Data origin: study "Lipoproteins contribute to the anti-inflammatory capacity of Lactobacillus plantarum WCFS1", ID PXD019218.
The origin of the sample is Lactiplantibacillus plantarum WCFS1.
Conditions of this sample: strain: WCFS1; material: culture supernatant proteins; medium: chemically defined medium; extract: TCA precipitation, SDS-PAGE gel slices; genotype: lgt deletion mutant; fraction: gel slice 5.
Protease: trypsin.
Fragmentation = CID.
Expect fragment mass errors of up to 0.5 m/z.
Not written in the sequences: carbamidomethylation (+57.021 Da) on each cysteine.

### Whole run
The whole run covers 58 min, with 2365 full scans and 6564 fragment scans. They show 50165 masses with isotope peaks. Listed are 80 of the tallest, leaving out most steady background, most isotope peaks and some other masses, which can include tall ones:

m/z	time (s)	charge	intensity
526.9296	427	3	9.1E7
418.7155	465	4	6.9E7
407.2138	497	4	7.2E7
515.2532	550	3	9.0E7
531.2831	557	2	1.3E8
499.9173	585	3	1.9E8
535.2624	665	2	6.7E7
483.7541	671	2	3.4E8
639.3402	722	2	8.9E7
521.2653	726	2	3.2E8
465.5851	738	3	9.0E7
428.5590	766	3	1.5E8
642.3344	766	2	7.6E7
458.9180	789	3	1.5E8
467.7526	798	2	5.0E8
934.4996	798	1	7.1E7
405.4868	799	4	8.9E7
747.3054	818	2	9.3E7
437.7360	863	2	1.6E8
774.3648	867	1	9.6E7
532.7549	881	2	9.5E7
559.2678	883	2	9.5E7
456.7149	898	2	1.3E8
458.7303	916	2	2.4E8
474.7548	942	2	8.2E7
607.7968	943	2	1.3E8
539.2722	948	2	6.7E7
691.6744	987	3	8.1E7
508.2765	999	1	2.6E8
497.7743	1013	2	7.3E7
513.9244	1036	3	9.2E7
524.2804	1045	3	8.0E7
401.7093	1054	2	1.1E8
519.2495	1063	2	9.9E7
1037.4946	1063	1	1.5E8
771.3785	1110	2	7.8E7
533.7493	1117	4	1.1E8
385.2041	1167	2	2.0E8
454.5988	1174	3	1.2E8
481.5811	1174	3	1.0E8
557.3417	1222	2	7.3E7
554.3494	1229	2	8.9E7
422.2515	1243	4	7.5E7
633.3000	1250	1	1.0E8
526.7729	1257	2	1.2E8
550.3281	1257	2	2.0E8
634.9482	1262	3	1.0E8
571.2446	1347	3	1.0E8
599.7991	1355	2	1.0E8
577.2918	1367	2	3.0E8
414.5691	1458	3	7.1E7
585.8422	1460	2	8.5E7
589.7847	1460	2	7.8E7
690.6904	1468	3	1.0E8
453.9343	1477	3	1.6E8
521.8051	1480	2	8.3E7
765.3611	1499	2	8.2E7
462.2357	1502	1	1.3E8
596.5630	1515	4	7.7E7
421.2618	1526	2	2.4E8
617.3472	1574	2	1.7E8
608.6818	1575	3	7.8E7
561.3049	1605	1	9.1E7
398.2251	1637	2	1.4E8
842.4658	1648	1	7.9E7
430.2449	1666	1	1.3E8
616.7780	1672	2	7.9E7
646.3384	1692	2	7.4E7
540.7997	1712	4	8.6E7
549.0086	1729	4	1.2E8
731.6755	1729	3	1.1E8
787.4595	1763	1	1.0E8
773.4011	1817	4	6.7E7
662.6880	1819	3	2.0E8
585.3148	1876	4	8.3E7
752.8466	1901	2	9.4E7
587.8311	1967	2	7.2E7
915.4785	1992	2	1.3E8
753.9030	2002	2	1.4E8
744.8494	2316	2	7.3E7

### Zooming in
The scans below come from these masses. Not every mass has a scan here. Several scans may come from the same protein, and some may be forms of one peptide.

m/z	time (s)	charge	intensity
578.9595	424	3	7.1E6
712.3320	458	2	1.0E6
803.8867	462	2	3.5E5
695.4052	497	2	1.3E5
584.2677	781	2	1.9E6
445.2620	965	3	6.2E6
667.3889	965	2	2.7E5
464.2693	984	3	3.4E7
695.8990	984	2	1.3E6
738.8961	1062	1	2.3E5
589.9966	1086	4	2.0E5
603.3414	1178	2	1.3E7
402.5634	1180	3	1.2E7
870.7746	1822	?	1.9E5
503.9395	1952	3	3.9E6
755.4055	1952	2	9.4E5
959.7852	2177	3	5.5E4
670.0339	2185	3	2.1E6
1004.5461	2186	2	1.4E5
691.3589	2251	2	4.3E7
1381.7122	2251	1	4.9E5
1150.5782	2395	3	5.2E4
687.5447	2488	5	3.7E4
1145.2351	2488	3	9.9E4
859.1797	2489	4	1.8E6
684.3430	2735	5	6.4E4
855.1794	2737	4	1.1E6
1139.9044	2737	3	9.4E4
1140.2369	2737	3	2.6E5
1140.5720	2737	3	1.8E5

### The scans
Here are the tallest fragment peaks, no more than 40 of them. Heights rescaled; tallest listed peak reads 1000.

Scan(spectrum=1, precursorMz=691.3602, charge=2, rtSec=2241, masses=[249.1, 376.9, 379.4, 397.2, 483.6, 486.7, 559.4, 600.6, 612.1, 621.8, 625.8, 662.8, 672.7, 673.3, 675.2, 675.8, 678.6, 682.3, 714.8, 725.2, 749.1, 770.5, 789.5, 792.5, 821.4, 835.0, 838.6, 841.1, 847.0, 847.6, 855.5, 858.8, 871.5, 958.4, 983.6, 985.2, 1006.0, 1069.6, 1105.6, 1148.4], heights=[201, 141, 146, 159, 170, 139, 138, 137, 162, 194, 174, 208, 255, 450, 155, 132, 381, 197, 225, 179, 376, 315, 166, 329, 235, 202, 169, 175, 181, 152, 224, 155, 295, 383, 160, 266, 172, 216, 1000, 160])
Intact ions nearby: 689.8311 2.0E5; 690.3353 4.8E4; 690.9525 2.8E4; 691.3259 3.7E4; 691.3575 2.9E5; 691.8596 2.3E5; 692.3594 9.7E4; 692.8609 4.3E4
Identified fragments: 397.2 y3 +YSK | 673.3 y5 +YI | 770.5 y6 +P | 871.5 y7 +T | 958.4 y8 +S | 1105.6 y9 +F | 376.9 y6-18^2 | 249.1 a2 | 682.3 parent-18^2
Potential peptides: {"YLFSTPYIYSK": "99%"}
From: Cystine ABC transporter, substrate binding protein (lp_3209, F9UTB5)

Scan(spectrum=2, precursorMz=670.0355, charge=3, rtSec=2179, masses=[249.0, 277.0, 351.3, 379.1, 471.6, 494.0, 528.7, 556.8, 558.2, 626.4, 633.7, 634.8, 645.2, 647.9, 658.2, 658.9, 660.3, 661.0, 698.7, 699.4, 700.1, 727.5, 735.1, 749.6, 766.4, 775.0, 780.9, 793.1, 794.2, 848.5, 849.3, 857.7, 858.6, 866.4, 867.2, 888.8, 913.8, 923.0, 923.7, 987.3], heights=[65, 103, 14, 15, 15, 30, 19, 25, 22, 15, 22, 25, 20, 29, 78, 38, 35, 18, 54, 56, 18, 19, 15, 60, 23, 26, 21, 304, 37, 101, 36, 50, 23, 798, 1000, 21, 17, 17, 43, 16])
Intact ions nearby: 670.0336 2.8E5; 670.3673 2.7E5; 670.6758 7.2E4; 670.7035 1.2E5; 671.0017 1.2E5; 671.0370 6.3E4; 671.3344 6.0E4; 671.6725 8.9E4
Identified fragments: 558.2 y5 | 645.2 y6 +S | 749.6 y13^2 | 793.1 y14^2 +S | 866.4 y15^2 +F | 277.0 b2 +YL | 780.9 b13-18^2
Potential peptides: {"YLFSTPYIYSKSQLAVK": "90%"}
From: Cystine ABC transporter, substrate binding protein (lp_3209, F9UTB5)

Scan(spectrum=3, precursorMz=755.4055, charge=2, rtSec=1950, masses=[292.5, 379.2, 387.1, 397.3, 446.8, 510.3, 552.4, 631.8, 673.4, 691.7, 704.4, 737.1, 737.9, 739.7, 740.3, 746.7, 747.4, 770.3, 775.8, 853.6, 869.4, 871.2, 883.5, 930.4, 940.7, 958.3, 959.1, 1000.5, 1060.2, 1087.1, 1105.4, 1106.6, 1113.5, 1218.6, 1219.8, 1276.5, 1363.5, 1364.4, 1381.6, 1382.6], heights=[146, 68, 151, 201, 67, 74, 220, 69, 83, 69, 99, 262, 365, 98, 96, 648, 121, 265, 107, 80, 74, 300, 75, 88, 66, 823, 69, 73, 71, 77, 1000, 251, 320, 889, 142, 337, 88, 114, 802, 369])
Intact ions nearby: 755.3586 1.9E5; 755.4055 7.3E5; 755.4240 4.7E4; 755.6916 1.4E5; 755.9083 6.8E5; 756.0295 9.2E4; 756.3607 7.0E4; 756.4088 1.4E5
Relative to scan 1, this peptide measures about 128.09 Da heavier. The peaks in common include that scan's y3, y5, y6, y7, y8 and y9.
Identified fragments: 397.3 y3 +YSK | 510.3 y4 +I | 673.4 y5 +Y | 770.3 y6 +P | 871.2 y7 +T | 958.3 y8 +S | 1105.4 y9 +F | 1218.6 y10 +L | 1381.6 y11 +Y | 691.7 y11^2 | 552.4 b4 | 740.3 b6 +ST | 1000.5 b8 +PY | 1113.5 b9 +I | 1276.5 b10 +Y | 1363.5 b11 +S | 379.2 y3-18 | 387.1 b3-18 | 746.7 parent-18^2 | 959.1 y8+i | 1382.6 y11+i
Potential peptides: {"KYLFSTPYIYSK": "99%"}
From: Cystine ABC transporter, substrate binding protein (lp_3209, F9UTB5)

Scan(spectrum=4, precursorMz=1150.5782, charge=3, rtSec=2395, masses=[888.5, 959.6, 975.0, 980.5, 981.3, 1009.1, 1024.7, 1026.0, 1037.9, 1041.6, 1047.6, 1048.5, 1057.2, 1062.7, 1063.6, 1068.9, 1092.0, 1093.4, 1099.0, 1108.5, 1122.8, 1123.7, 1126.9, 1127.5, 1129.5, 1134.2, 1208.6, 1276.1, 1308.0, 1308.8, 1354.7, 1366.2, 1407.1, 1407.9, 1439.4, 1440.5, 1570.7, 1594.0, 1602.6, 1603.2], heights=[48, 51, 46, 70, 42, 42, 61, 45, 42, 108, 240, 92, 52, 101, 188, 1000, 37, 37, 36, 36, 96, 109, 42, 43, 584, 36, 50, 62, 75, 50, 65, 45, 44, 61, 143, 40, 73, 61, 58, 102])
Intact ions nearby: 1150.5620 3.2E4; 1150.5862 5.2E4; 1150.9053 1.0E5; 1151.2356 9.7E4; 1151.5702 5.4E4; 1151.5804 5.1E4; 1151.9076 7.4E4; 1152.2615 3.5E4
Identified fragments: 1354.7 y12 | 980.5 y17^2 | 1037.9 y18^2 +D | 1122.8 y20^2 +GL | 1308.0 y24^2 | 1439.4 y26^2 +FD | 1603.2 b29^2 | 1068.9 y29^3 or b29^3
Potential peptides: {"FVPTKFDSLVAGLDTNKFDVVM[Oxidation]NNM[Oxidation]SETAAR": "90%"}
From: Cystine ABC transporter, substrate binding protein (lp_3209, F9UTB5)

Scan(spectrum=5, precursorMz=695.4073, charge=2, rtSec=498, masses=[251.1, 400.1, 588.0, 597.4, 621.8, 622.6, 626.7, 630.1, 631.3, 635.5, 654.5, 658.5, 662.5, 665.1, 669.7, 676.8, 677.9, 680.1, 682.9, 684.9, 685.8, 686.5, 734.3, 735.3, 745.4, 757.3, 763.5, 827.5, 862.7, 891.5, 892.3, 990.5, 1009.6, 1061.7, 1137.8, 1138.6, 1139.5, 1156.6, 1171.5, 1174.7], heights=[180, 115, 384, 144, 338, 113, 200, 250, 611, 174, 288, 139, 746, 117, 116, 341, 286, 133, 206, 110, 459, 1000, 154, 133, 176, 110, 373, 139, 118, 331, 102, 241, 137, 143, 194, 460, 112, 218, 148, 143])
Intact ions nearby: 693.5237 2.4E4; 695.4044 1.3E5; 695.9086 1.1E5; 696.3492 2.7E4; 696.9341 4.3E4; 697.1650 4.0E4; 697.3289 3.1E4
Identified fragments: 635.5 y6 | 763.5 y7 +K | 891.5 y8 +K | 990.5 y9 +V | 1061.7 y10 +A | 1174.7 y11 +L | 588.0 y11^2 | 400.1 b4 | 1156.6 b11 | 622.6 b12^2 +S | 745.4 y7-18 | 1138.6 b11-18 | 686.5 parent-18^2 | 892.3 y8+i | 1139.5 b11-18+i
Potential peptides: {"SQLAVKKNSSISK": "99%"}
From: Cystine ABC transporter, substrate binding protein (lp_3209, F9UTB5)

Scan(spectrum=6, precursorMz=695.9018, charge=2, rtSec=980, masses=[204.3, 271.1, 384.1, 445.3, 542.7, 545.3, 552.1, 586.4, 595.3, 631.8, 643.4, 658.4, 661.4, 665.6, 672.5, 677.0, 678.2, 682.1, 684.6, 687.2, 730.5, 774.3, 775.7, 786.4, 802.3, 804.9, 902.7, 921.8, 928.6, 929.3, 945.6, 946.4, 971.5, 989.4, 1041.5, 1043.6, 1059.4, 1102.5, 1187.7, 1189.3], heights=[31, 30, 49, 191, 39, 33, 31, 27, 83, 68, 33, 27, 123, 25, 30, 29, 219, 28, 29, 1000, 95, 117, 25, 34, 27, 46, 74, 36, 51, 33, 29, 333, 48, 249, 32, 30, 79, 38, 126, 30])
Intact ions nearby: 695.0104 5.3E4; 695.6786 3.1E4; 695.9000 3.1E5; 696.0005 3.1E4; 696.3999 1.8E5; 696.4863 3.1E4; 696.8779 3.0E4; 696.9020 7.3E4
Identified fragments: 204.3 y2 +GK | 445.3 y4 +IK | 661.4 y6 +TD | 774.3 y7 +I | 902.7 y8 +K | 989.4 y9 +S | 1102.5 y10 +I | 552.1 y10^2 | 595.3 y11^2 +S | 730.5 b7 | 946.4 b9 +TD | 1059.4 b10 +I | 1187.7 b11 +K | 643.4 y6-18 | 971.5 y9-18 | 271.1 b3-18 | 384.1 b4-18 | 928.6 b9-18 | 1041.5 b10-18 | 687.2 parent-18^2
Potential peptides: {"NSSISKITDIKGK": "99%"}
From: Cystine ABC transporter, substrate binding protein (lp_3209, F9UTB5)

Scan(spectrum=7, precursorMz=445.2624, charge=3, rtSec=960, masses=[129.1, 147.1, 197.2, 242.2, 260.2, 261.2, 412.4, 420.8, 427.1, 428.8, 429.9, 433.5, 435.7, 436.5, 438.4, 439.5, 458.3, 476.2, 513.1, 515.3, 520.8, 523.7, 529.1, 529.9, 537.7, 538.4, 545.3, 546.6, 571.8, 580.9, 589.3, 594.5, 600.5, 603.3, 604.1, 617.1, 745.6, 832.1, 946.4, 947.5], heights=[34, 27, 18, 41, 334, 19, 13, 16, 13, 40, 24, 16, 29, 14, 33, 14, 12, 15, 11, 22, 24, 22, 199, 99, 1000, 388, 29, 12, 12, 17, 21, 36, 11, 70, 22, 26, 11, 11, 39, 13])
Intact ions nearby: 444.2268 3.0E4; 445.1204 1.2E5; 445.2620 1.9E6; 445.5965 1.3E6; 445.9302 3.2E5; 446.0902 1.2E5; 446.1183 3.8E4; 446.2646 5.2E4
Identified fragments: 147.1 y1 +K | 260.2 y2 +I | 589.3 y5 +ITD | 603.3 y11^2 | 537.7 b10^2 | 129.1 y1-18 | 242.2 y2-18 | 529.1 b10-18^2 or b10-17^2
Potential peptides: {"KNSSISKITDIK": "99%"}
From: Cystine ABC transporter, substrate binding protein (lp_3209, F9UTB5)

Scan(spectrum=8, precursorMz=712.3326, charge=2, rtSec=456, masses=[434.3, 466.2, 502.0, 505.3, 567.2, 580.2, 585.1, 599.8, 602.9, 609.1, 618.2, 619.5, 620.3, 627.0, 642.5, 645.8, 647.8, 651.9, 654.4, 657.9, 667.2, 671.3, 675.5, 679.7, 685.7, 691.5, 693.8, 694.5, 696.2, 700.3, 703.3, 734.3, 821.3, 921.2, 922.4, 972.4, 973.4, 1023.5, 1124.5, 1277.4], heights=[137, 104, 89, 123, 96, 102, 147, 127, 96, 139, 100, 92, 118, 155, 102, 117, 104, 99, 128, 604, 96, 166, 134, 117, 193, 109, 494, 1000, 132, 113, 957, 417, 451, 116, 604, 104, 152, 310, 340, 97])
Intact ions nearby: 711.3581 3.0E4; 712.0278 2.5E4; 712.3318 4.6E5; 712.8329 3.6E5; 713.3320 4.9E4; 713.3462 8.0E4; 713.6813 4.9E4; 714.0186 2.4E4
Identified fragments: 434.3 y4 | 505.3 y5 +A | 620.3 y6 +N[Deamidated] | 734.3 y7 +N | 821.3 y8 +S | 922.4 y9 +T | 1023.5 y10 +T | 1124.5 y11 +T | 1277.4 b13 | 972.4 b10-18 | 973.4 b10-17 | 703.3 parent-18^2
Potential peptides: {"VAETTTSNN[Deamidated]ATDAK": "65%", "VAETTTSN[Deamidated]NATDAK": "35%"}
From: Cystine ABC transporter, substrate binding protein (lp_3209, F9UTB5)

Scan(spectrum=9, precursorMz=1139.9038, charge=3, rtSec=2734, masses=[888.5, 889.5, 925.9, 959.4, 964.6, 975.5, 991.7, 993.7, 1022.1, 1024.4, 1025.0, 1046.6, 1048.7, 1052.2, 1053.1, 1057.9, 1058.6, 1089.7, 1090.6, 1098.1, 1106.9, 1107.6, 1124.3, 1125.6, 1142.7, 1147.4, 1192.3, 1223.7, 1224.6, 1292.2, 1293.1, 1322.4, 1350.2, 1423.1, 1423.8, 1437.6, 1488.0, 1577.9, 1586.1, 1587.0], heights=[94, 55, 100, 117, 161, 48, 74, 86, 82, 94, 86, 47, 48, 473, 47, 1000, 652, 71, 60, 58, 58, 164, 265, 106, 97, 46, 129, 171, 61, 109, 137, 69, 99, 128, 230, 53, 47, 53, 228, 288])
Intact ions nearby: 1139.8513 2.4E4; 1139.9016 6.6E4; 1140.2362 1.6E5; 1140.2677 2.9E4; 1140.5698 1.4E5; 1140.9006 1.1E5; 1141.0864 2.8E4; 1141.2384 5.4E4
Against scan 4, this peptide measures about 32.02 Da lighter. Shifted by that mass, divided by the ion's charge: scan 4's y17^2 to 964.6, y18^2 to 1022.1, y24^2 to 1292.2, y26^2 to 1423.1.
Identified fragments: 993.7 y9 | 1124.3 y10 +M | 1223.7 y11 +V | 1437.6 y13 +DV | 964.6 y17^2 | 1022.1 y18^2 +D | 1142.7 y21^2 +AGL | 1192.3 y22^2 +V | 1292.2 y24^2 +SL | 1423.1 y26^2 +FD | 1057.9 y29^3 +PTK | 1048.7 b19^2 | 1058.6 b29^3 | 975.5 y9-18 | 1224.6 y11+i
Potential peptides: {"FVPTKFDSLVAGLDTNKFDVVMNNMSETAAR": "90%"}
From: Cystine ABC transporter, substrate binding protein (lp_3209, F9UTB5)

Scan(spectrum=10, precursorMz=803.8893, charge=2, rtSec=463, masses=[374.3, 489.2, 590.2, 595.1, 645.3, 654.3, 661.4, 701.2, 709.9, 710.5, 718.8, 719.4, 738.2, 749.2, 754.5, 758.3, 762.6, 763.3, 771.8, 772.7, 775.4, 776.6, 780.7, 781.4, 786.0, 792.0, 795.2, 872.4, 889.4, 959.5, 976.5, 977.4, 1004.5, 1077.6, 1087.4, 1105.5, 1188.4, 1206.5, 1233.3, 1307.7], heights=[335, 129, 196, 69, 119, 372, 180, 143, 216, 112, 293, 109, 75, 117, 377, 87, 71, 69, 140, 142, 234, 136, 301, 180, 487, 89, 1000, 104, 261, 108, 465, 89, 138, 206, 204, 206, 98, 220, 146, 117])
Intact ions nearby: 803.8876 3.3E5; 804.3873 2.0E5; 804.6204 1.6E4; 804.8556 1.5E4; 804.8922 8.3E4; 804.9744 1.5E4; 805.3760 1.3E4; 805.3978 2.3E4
Identified fragments: 374.3 y3 +AKR | 489.2 y4 +D | 590.2 y5 +T | 661.4 y6 +A | 775.4 y7 +N | 889.4 y8 +N | 976.5 y9 +S | 1105.5 y10 +T[Formyl] | 1206.5 y11 +T | 1307.7 y12 +T | 654.3 y12^2 | 718.8 y13^2 +E | 754.5 y14^2 +A | 1233.3 b12 | 758.3 y7-17 | 872.4 y8-17 | 959.5 y9-17 | 1087.4 y10-18 | 595.1 y11-18^2 | 795.2 parent-18^2 | 776.6 y7+i | 977.4 y9+i
Potential peptides: {"VAETTT[Formyl]SNNATDAKR": "45%", "VAETT[Formyl]TSNNATDAKR": "25%", "VAETTTS[Formyl]NNATDAKR": "20%"}
From: Cystine ABC transporter, substrate binding protein (lp_3209, F9UTB5)

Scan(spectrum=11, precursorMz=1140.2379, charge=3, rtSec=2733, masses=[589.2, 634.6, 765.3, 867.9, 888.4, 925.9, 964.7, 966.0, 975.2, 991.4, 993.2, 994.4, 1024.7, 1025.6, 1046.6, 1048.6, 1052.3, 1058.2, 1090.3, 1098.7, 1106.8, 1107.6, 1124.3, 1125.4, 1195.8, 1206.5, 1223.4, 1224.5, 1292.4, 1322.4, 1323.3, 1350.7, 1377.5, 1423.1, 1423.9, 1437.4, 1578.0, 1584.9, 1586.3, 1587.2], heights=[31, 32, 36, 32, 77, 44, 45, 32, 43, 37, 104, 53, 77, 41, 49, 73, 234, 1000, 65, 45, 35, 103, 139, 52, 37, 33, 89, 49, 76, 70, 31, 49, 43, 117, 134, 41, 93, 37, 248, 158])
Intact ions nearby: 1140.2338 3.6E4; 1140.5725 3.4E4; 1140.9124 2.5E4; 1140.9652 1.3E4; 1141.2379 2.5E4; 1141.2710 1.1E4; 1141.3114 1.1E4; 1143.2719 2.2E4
Identified fragments: 765.3 y7 | 993.2 y9 +NN | 1124.3 y10 +M | 1223.4 y11 +V | 1322.4 y12 +V | 1437.4 y13 +D | 1423.1 y26^2 | 1586.3 y29^2 +PTK | 1048.6 b19^2 | 1058.2 b29^3 | 975.2 y9-18 | 1206.5 y11-17 | 994.4 y9+i | 1125.4 y10+i | 1224.5 y11+i | 1323.3 y12+i
Potential peptides: {"FVPTKFDSLVAGLDTNKFDVVMNNMSETAAR via the M+1 peak": "65%", "FVPTKFDSLVAGLDTN[Deamidated]KFDVVMNNMSETAAR": "15%", "another sequence or form": "20%"}
From: Cystine ABC transporter, substrate binding protein (lp_3209, F9UTB5), if the peptide is right

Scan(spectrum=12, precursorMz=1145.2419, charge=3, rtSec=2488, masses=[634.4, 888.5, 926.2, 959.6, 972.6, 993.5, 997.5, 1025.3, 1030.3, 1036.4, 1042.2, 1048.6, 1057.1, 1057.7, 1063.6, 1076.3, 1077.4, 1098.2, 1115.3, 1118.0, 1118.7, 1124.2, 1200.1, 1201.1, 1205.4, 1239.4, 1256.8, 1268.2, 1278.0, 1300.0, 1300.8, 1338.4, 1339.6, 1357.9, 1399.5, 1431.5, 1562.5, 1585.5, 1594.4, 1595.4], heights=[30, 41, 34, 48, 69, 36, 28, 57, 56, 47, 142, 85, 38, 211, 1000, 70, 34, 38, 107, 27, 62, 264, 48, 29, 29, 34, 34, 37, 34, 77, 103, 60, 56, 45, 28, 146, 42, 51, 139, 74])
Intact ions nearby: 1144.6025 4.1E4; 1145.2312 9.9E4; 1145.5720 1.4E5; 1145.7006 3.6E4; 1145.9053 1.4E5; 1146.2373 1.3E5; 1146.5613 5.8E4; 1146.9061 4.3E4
Compared with scan 4, this peptide measures about 16.01 Da lighter. Shifted by that mass, divided by the ion's charge: that scan's y17^2 to 972.6, y18^2 to 1030.3, y20^2 to 1115.3, y26^2 to 1431.5.
Identified fragments: 634.4 y6 | 993.5 y9 +NNM | 1239.4 y11 +VM[Oxidation] | 972.6 y17^2 | 1030.3 y18^2 +D | 1115.3 y20^2 +GL | 1200.1 y22^2 +VA | 1256.8 y23^2 +L | 1431.5 y26^2 +FDS | 1594.4 y29^2 +PTK | 1048.6 b19^2 | 1098.2 b20^2 +V | 1063.6 y29^3 or b29^3
Potential peptides: {"FVPTKFDSLVAGLDTNKFDVVM[Oxidation]NNMSETAAR": "85%", "another sequence or form": "15%"}
From: Cystine ABC transporter, substrate binding protein (lp_3209, F9UTB5)

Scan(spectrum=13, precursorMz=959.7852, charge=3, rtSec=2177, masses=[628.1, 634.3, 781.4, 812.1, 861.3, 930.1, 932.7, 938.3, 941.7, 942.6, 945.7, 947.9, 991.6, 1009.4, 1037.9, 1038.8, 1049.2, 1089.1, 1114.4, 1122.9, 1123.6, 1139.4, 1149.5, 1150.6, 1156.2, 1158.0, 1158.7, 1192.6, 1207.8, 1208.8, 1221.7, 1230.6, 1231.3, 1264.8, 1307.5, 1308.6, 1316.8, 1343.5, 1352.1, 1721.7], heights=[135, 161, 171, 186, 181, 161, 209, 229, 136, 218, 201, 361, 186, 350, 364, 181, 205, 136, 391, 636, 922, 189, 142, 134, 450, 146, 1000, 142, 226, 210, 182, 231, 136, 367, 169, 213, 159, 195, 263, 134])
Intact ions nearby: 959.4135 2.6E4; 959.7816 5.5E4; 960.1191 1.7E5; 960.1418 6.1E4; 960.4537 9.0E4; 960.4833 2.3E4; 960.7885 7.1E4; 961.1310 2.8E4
Identified fragments: 634.3 y6 | 781.4 y7 +M[Oxidation] | 1009.4 y9 +NN | 1156.2 y10 +M[Oxidation] | 930.1 y16^2 | 1037.9 y18^2 +DT | 1158.7 y21^2 +AGL | 1264.8 y23^2 +LV | 812.1 b15^2 | 1721.7 b16 +V | 861.3 b16^2 | 1049.2 b19^2 +M[Oxidation]NN | 1230.6 b22^2 +M[Oxidation]SE | 1316.8 b24^2 +TA | 1352.1 b25^2 +A | 1139.4 y10-17 | 1149.5 y21-18^2 | 1221.7 b22-18^2 | 1307.5 b24-18^2 | 1122.9 y20^2 or b20^2
Potential peptides: {"FDSLVAGLDTNKFDVVM[Oxidation]NNM[Oxidation]SETAAR": "99%"}
From: Cystine ABC transporter, substrate binding protein (lp_3209, F9UTB5)

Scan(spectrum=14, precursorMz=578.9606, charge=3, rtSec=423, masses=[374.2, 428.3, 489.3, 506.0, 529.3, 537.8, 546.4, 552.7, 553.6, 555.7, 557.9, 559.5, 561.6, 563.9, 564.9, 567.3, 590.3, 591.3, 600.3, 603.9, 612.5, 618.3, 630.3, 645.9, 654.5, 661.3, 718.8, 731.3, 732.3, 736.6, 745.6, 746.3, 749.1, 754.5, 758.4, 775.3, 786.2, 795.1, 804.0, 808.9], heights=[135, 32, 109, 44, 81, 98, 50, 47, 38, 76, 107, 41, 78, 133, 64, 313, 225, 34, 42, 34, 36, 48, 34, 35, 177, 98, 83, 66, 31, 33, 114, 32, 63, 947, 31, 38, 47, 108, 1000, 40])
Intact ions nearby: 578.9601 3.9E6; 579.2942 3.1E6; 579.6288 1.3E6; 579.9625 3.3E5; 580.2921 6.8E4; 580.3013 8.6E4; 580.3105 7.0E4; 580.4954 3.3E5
Identified fragments: 374.2 y3 +AKR | 489.3 y4 +D | 590.3 y5 +T | 661.3 y6 +A | 775.3 y7 +N | 603.9 y11^2 | 654.5 y12^2 +T | 718.8 y13^2 +E | 754.5 y14^2 +A | 804.0 y15^2 +V | 428.3 b4 | 529.3 b5 +T | 630.3 b6 +T | 537.8 b10^2 | 758.4 y7-17 | 745.6 y14-18^2 | 795.1 y15-18^2 | 591.3 y5+i
Potential peptides: {"KVAETTTS[Formyl]NNATDAKR": "75%", "KVAETTT[Formyl]SNNATDAKR": "10%", "another sequence or form": "15%"}
From: Cystine ABC transporter, substrate binding protein (lp_3209, F9UTB5)

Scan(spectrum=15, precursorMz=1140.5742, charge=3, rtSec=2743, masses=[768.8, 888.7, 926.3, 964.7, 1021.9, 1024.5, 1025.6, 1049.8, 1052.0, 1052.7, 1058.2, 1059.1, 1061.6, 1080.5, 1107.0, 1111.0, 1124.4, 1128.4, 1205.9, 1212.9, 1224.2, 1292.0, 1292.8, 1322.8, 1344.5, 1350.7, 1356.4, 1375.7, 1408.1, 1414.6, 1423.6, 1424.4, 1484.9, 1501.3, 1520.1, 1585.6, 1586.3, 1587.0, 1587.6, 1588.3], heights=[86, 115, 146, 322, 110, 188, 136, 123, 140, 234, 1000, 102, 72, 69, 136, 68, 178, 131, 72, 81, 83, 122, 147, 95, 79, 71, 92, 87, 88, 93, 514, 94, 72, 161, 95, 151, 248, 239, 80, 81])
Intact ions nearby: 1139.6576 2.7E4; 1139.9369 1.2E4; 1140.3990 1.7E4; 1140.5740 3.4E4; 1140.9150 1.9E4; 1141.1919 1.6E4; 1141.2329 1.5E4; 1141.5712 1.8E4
Identified fragments: 1124.4 y10 | 1322.8 y12 +VV | 964.7 y17^2 | 1021.9 y18^2 +D | 1107.0 y20^2 +GL | 1292.0 y24^2 | 1423.6 y26^2 +FD | 1586.3 y29^2 +PTK | 1205.9 b11 | 1375.7 b13 +GL | 1212.9 b22^2 | 1587.0 b29^2 | 1058.2 y29^3 or b29^3
Potential peptides: {"FVPTKFDSLVAGLDTNKFDVVMNNMSETAAR via the M+2 peak": "90%"}
From: Cystine ABC transporter, substrate binding protein (lp_3209, F9UTB5)

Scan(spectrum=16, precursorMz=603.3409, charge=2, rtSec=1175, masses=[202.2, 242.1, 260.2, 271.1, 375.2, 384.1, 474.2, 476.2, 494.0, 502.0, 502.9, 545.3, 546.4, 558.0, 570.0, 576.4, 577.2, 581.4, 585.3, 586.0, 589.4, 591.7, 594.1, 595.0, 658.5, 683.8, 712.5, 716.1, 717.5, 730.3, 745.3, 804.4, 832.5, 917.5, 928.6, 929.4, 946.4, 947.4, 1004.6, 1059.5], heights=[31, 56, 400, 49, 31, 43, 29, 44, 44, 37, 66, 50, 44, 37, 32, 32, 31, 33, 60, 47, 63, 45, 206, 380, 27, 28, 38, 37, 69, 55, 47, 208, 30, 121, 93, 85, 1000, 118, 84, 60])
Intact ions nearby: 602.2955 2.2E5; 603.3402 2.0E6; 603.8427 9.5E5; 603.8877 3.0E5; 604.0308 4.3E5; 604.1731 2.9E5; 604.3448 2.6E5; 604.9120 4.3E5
Compared with scan 6, the neutral mass is about 185.12 Da lighter. Shared peaks include that scan's b7, b9 and b10. Shifted by that mass: scan 6's y4 to 260.2 (y2 here), y6 to 476.2 (y4 here), y8 to 717.5 (y6 here), y9 to 804.4 (y7 here), y10 to 917.5 (y8 here).
Identified fragments: 260.2 y2 +IK | 375.2 y3 +D | 476.2 y4 +T | 717.5 y6 +KI | 804.4 y7 +S | 917.5 y8 +I | 1004.6 y9 +S | 502.9 y9^2 | 730.3 b7 | 946.4 b9 +TD | 1059.5 b10 +I | 242.1 y2-18 | 271.1 b3-18 | 384.1 b4-18 | 712.5 b7-18 | 594.1 parent-18^2 | 947.4 b9+i
Potential peptides: {"NSSISKITDIK": "99%"}
From: Cystine ABC transporter, substrate binding protein (lp_3209, F9UTB5)

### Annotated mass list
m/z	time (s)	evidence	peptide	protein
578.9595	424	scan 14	KVAETTTS[Formyl]NNATDAKR (site uncertain)	Cystine ABC transporter, substrate binding protein (F9UTB5)
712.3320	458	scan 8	VAETTTSNN[Deamidated]ATDAK (site uncertain)	Cystine ABC transporter, substrate binding protein (F9UTB5)
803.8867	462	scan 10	VAETTT[Formyl]SNNATDAKR (site uncertain)	Cystine ABC transporter, substrate binding protein (F9UTB5)
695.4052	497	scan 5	SQLAVKKNSSISK	Cystine ABC transporter, substrate binding protein (F9UTB5)
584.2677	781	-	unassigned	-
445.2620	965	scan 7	KNSSISKITDIK	Cystine ABC transporter, substrate binding protein (F9UTB5)
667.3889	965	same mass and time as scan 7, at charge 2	KNSSISKITDIK	Cystine ABC transporter, substrate binding protein (F9UTB5)
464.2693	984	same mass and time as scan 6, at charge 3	NSSISKITDIKGK	Cystine ABC transporter, substrate binding protein (F9UTB5)
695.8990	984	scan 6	NSSISKITDIKGK	Cystine ABC transporter, substrate binding protein (F9UTB5)
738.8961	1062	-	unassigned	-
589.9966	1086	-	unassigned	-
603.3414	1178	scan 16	NSSISKITDIK	Cystine ABC transporter, substrate binding protein (F9UTB5)
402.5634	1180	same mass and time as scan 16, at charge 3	NSSISKITDIK	Cystine ABC transporter, substrate binding protein (F9UTB5)
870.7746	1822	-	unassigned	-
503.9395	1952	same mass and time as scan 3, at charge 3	KYLFSTPYIYSK	Cystine ABC transporter, substrate binding protein (F9UTB5)
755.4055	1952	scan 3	KYLFSTPYIYSK	Cystine ABC transporter, substrate binding protein (F9UTB5)
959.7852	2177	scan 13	FDSLVAGLDTNKFDVVM[Oxidation]NNM[Oxidation]SETAAR	Cystine ABC transporter, substrate binding protein (F9UTB5)
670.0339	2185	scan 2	YLFSTPYIYSKSQLAVK	Cystine ABC transporter, substrate binding protein (F9UTB5)
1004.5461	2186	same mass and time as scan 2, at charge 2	YLFSTPYIYSKSQLAVK	Cystine ABC transporter, substrate binding protein (F9UTB5)
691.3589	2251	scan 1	YLFSTPYIYSK	Cystine ABC transporter, substrate binding protein (F9UTB5)
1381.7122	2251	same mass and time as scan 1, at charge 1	YLFSTPYIYSK	Cystine ABC transporter, substrate binding protein (F9UTB5)
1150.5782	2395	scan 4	FVPTKFDSLVAGLDTNKFDVVM[Oxidation]NNM[Oxidation]SETAAR	Cystine ABC transporter, substrate binding protein (F9UTB5)
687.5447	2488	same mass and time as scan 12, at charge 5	FVPTKFDSLVAGLDTNKFDVVM[Oxidation]NNMSETAAR	Cystine ABC transporter, substrate binding protein (F9UTB5)
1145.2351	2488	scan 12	FVPTKFDSLVAGLDTNKFDVVM[Oxidation]NNMSETAAR	Cystine ABC transporter, substrate binding protein (F9UTB5)
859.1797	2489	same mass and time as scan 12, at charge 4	FVPTKFDSLVAGLDTNKFDVVM[Oxidation]NNMSETAAR	Cystine ABC transporter, substrate binding protein (F9UTB5)
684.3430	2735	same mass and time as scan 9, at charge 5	FVPTKFDSLVAGLDTNKFDVVMNNMSETAAR	Cystine ABC transporter, substrate binding protein (F9UTB5)
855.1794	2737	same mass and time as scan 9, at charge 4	FVPTKFDSLVAGLDTNKFDVVMNNMSETAAR	Cystine ABC transporter, substrate binding protein (F9UTB5)
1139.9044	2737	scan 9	FVPTKFDSLVAGLDTNKFDVVMNNMSETAAR	Cystine ABC transporter, substrate binding protein (F9UTB5)
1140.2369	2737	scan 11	FVPTKFDSLVAGLDTNKFDVVMNNMSETAAR via the M+1 peak (uncertain)	Cystine ABC transporter, substrate binding protein (F9UTB5), if the peptide is right
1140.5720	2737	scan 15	FVPTKFDSLVAGLDTNKFDVVMNNMSETAAR via the M+2 peak	Cystine ABC transporter, substrate binding protein (F9UTB5)

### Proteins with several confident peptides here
- Scans 1, 2, 3, 4, 5, 6, 7, 8, 9, 10, 12, 13, 14, 15 and 16: 12 peptides of Cystine ABC transporter, substrate binding protein (lp_3209, F9UTB5). These scans cover residues 85-115 and 118-165 of its 267 residues. Scan 11 may belong here too.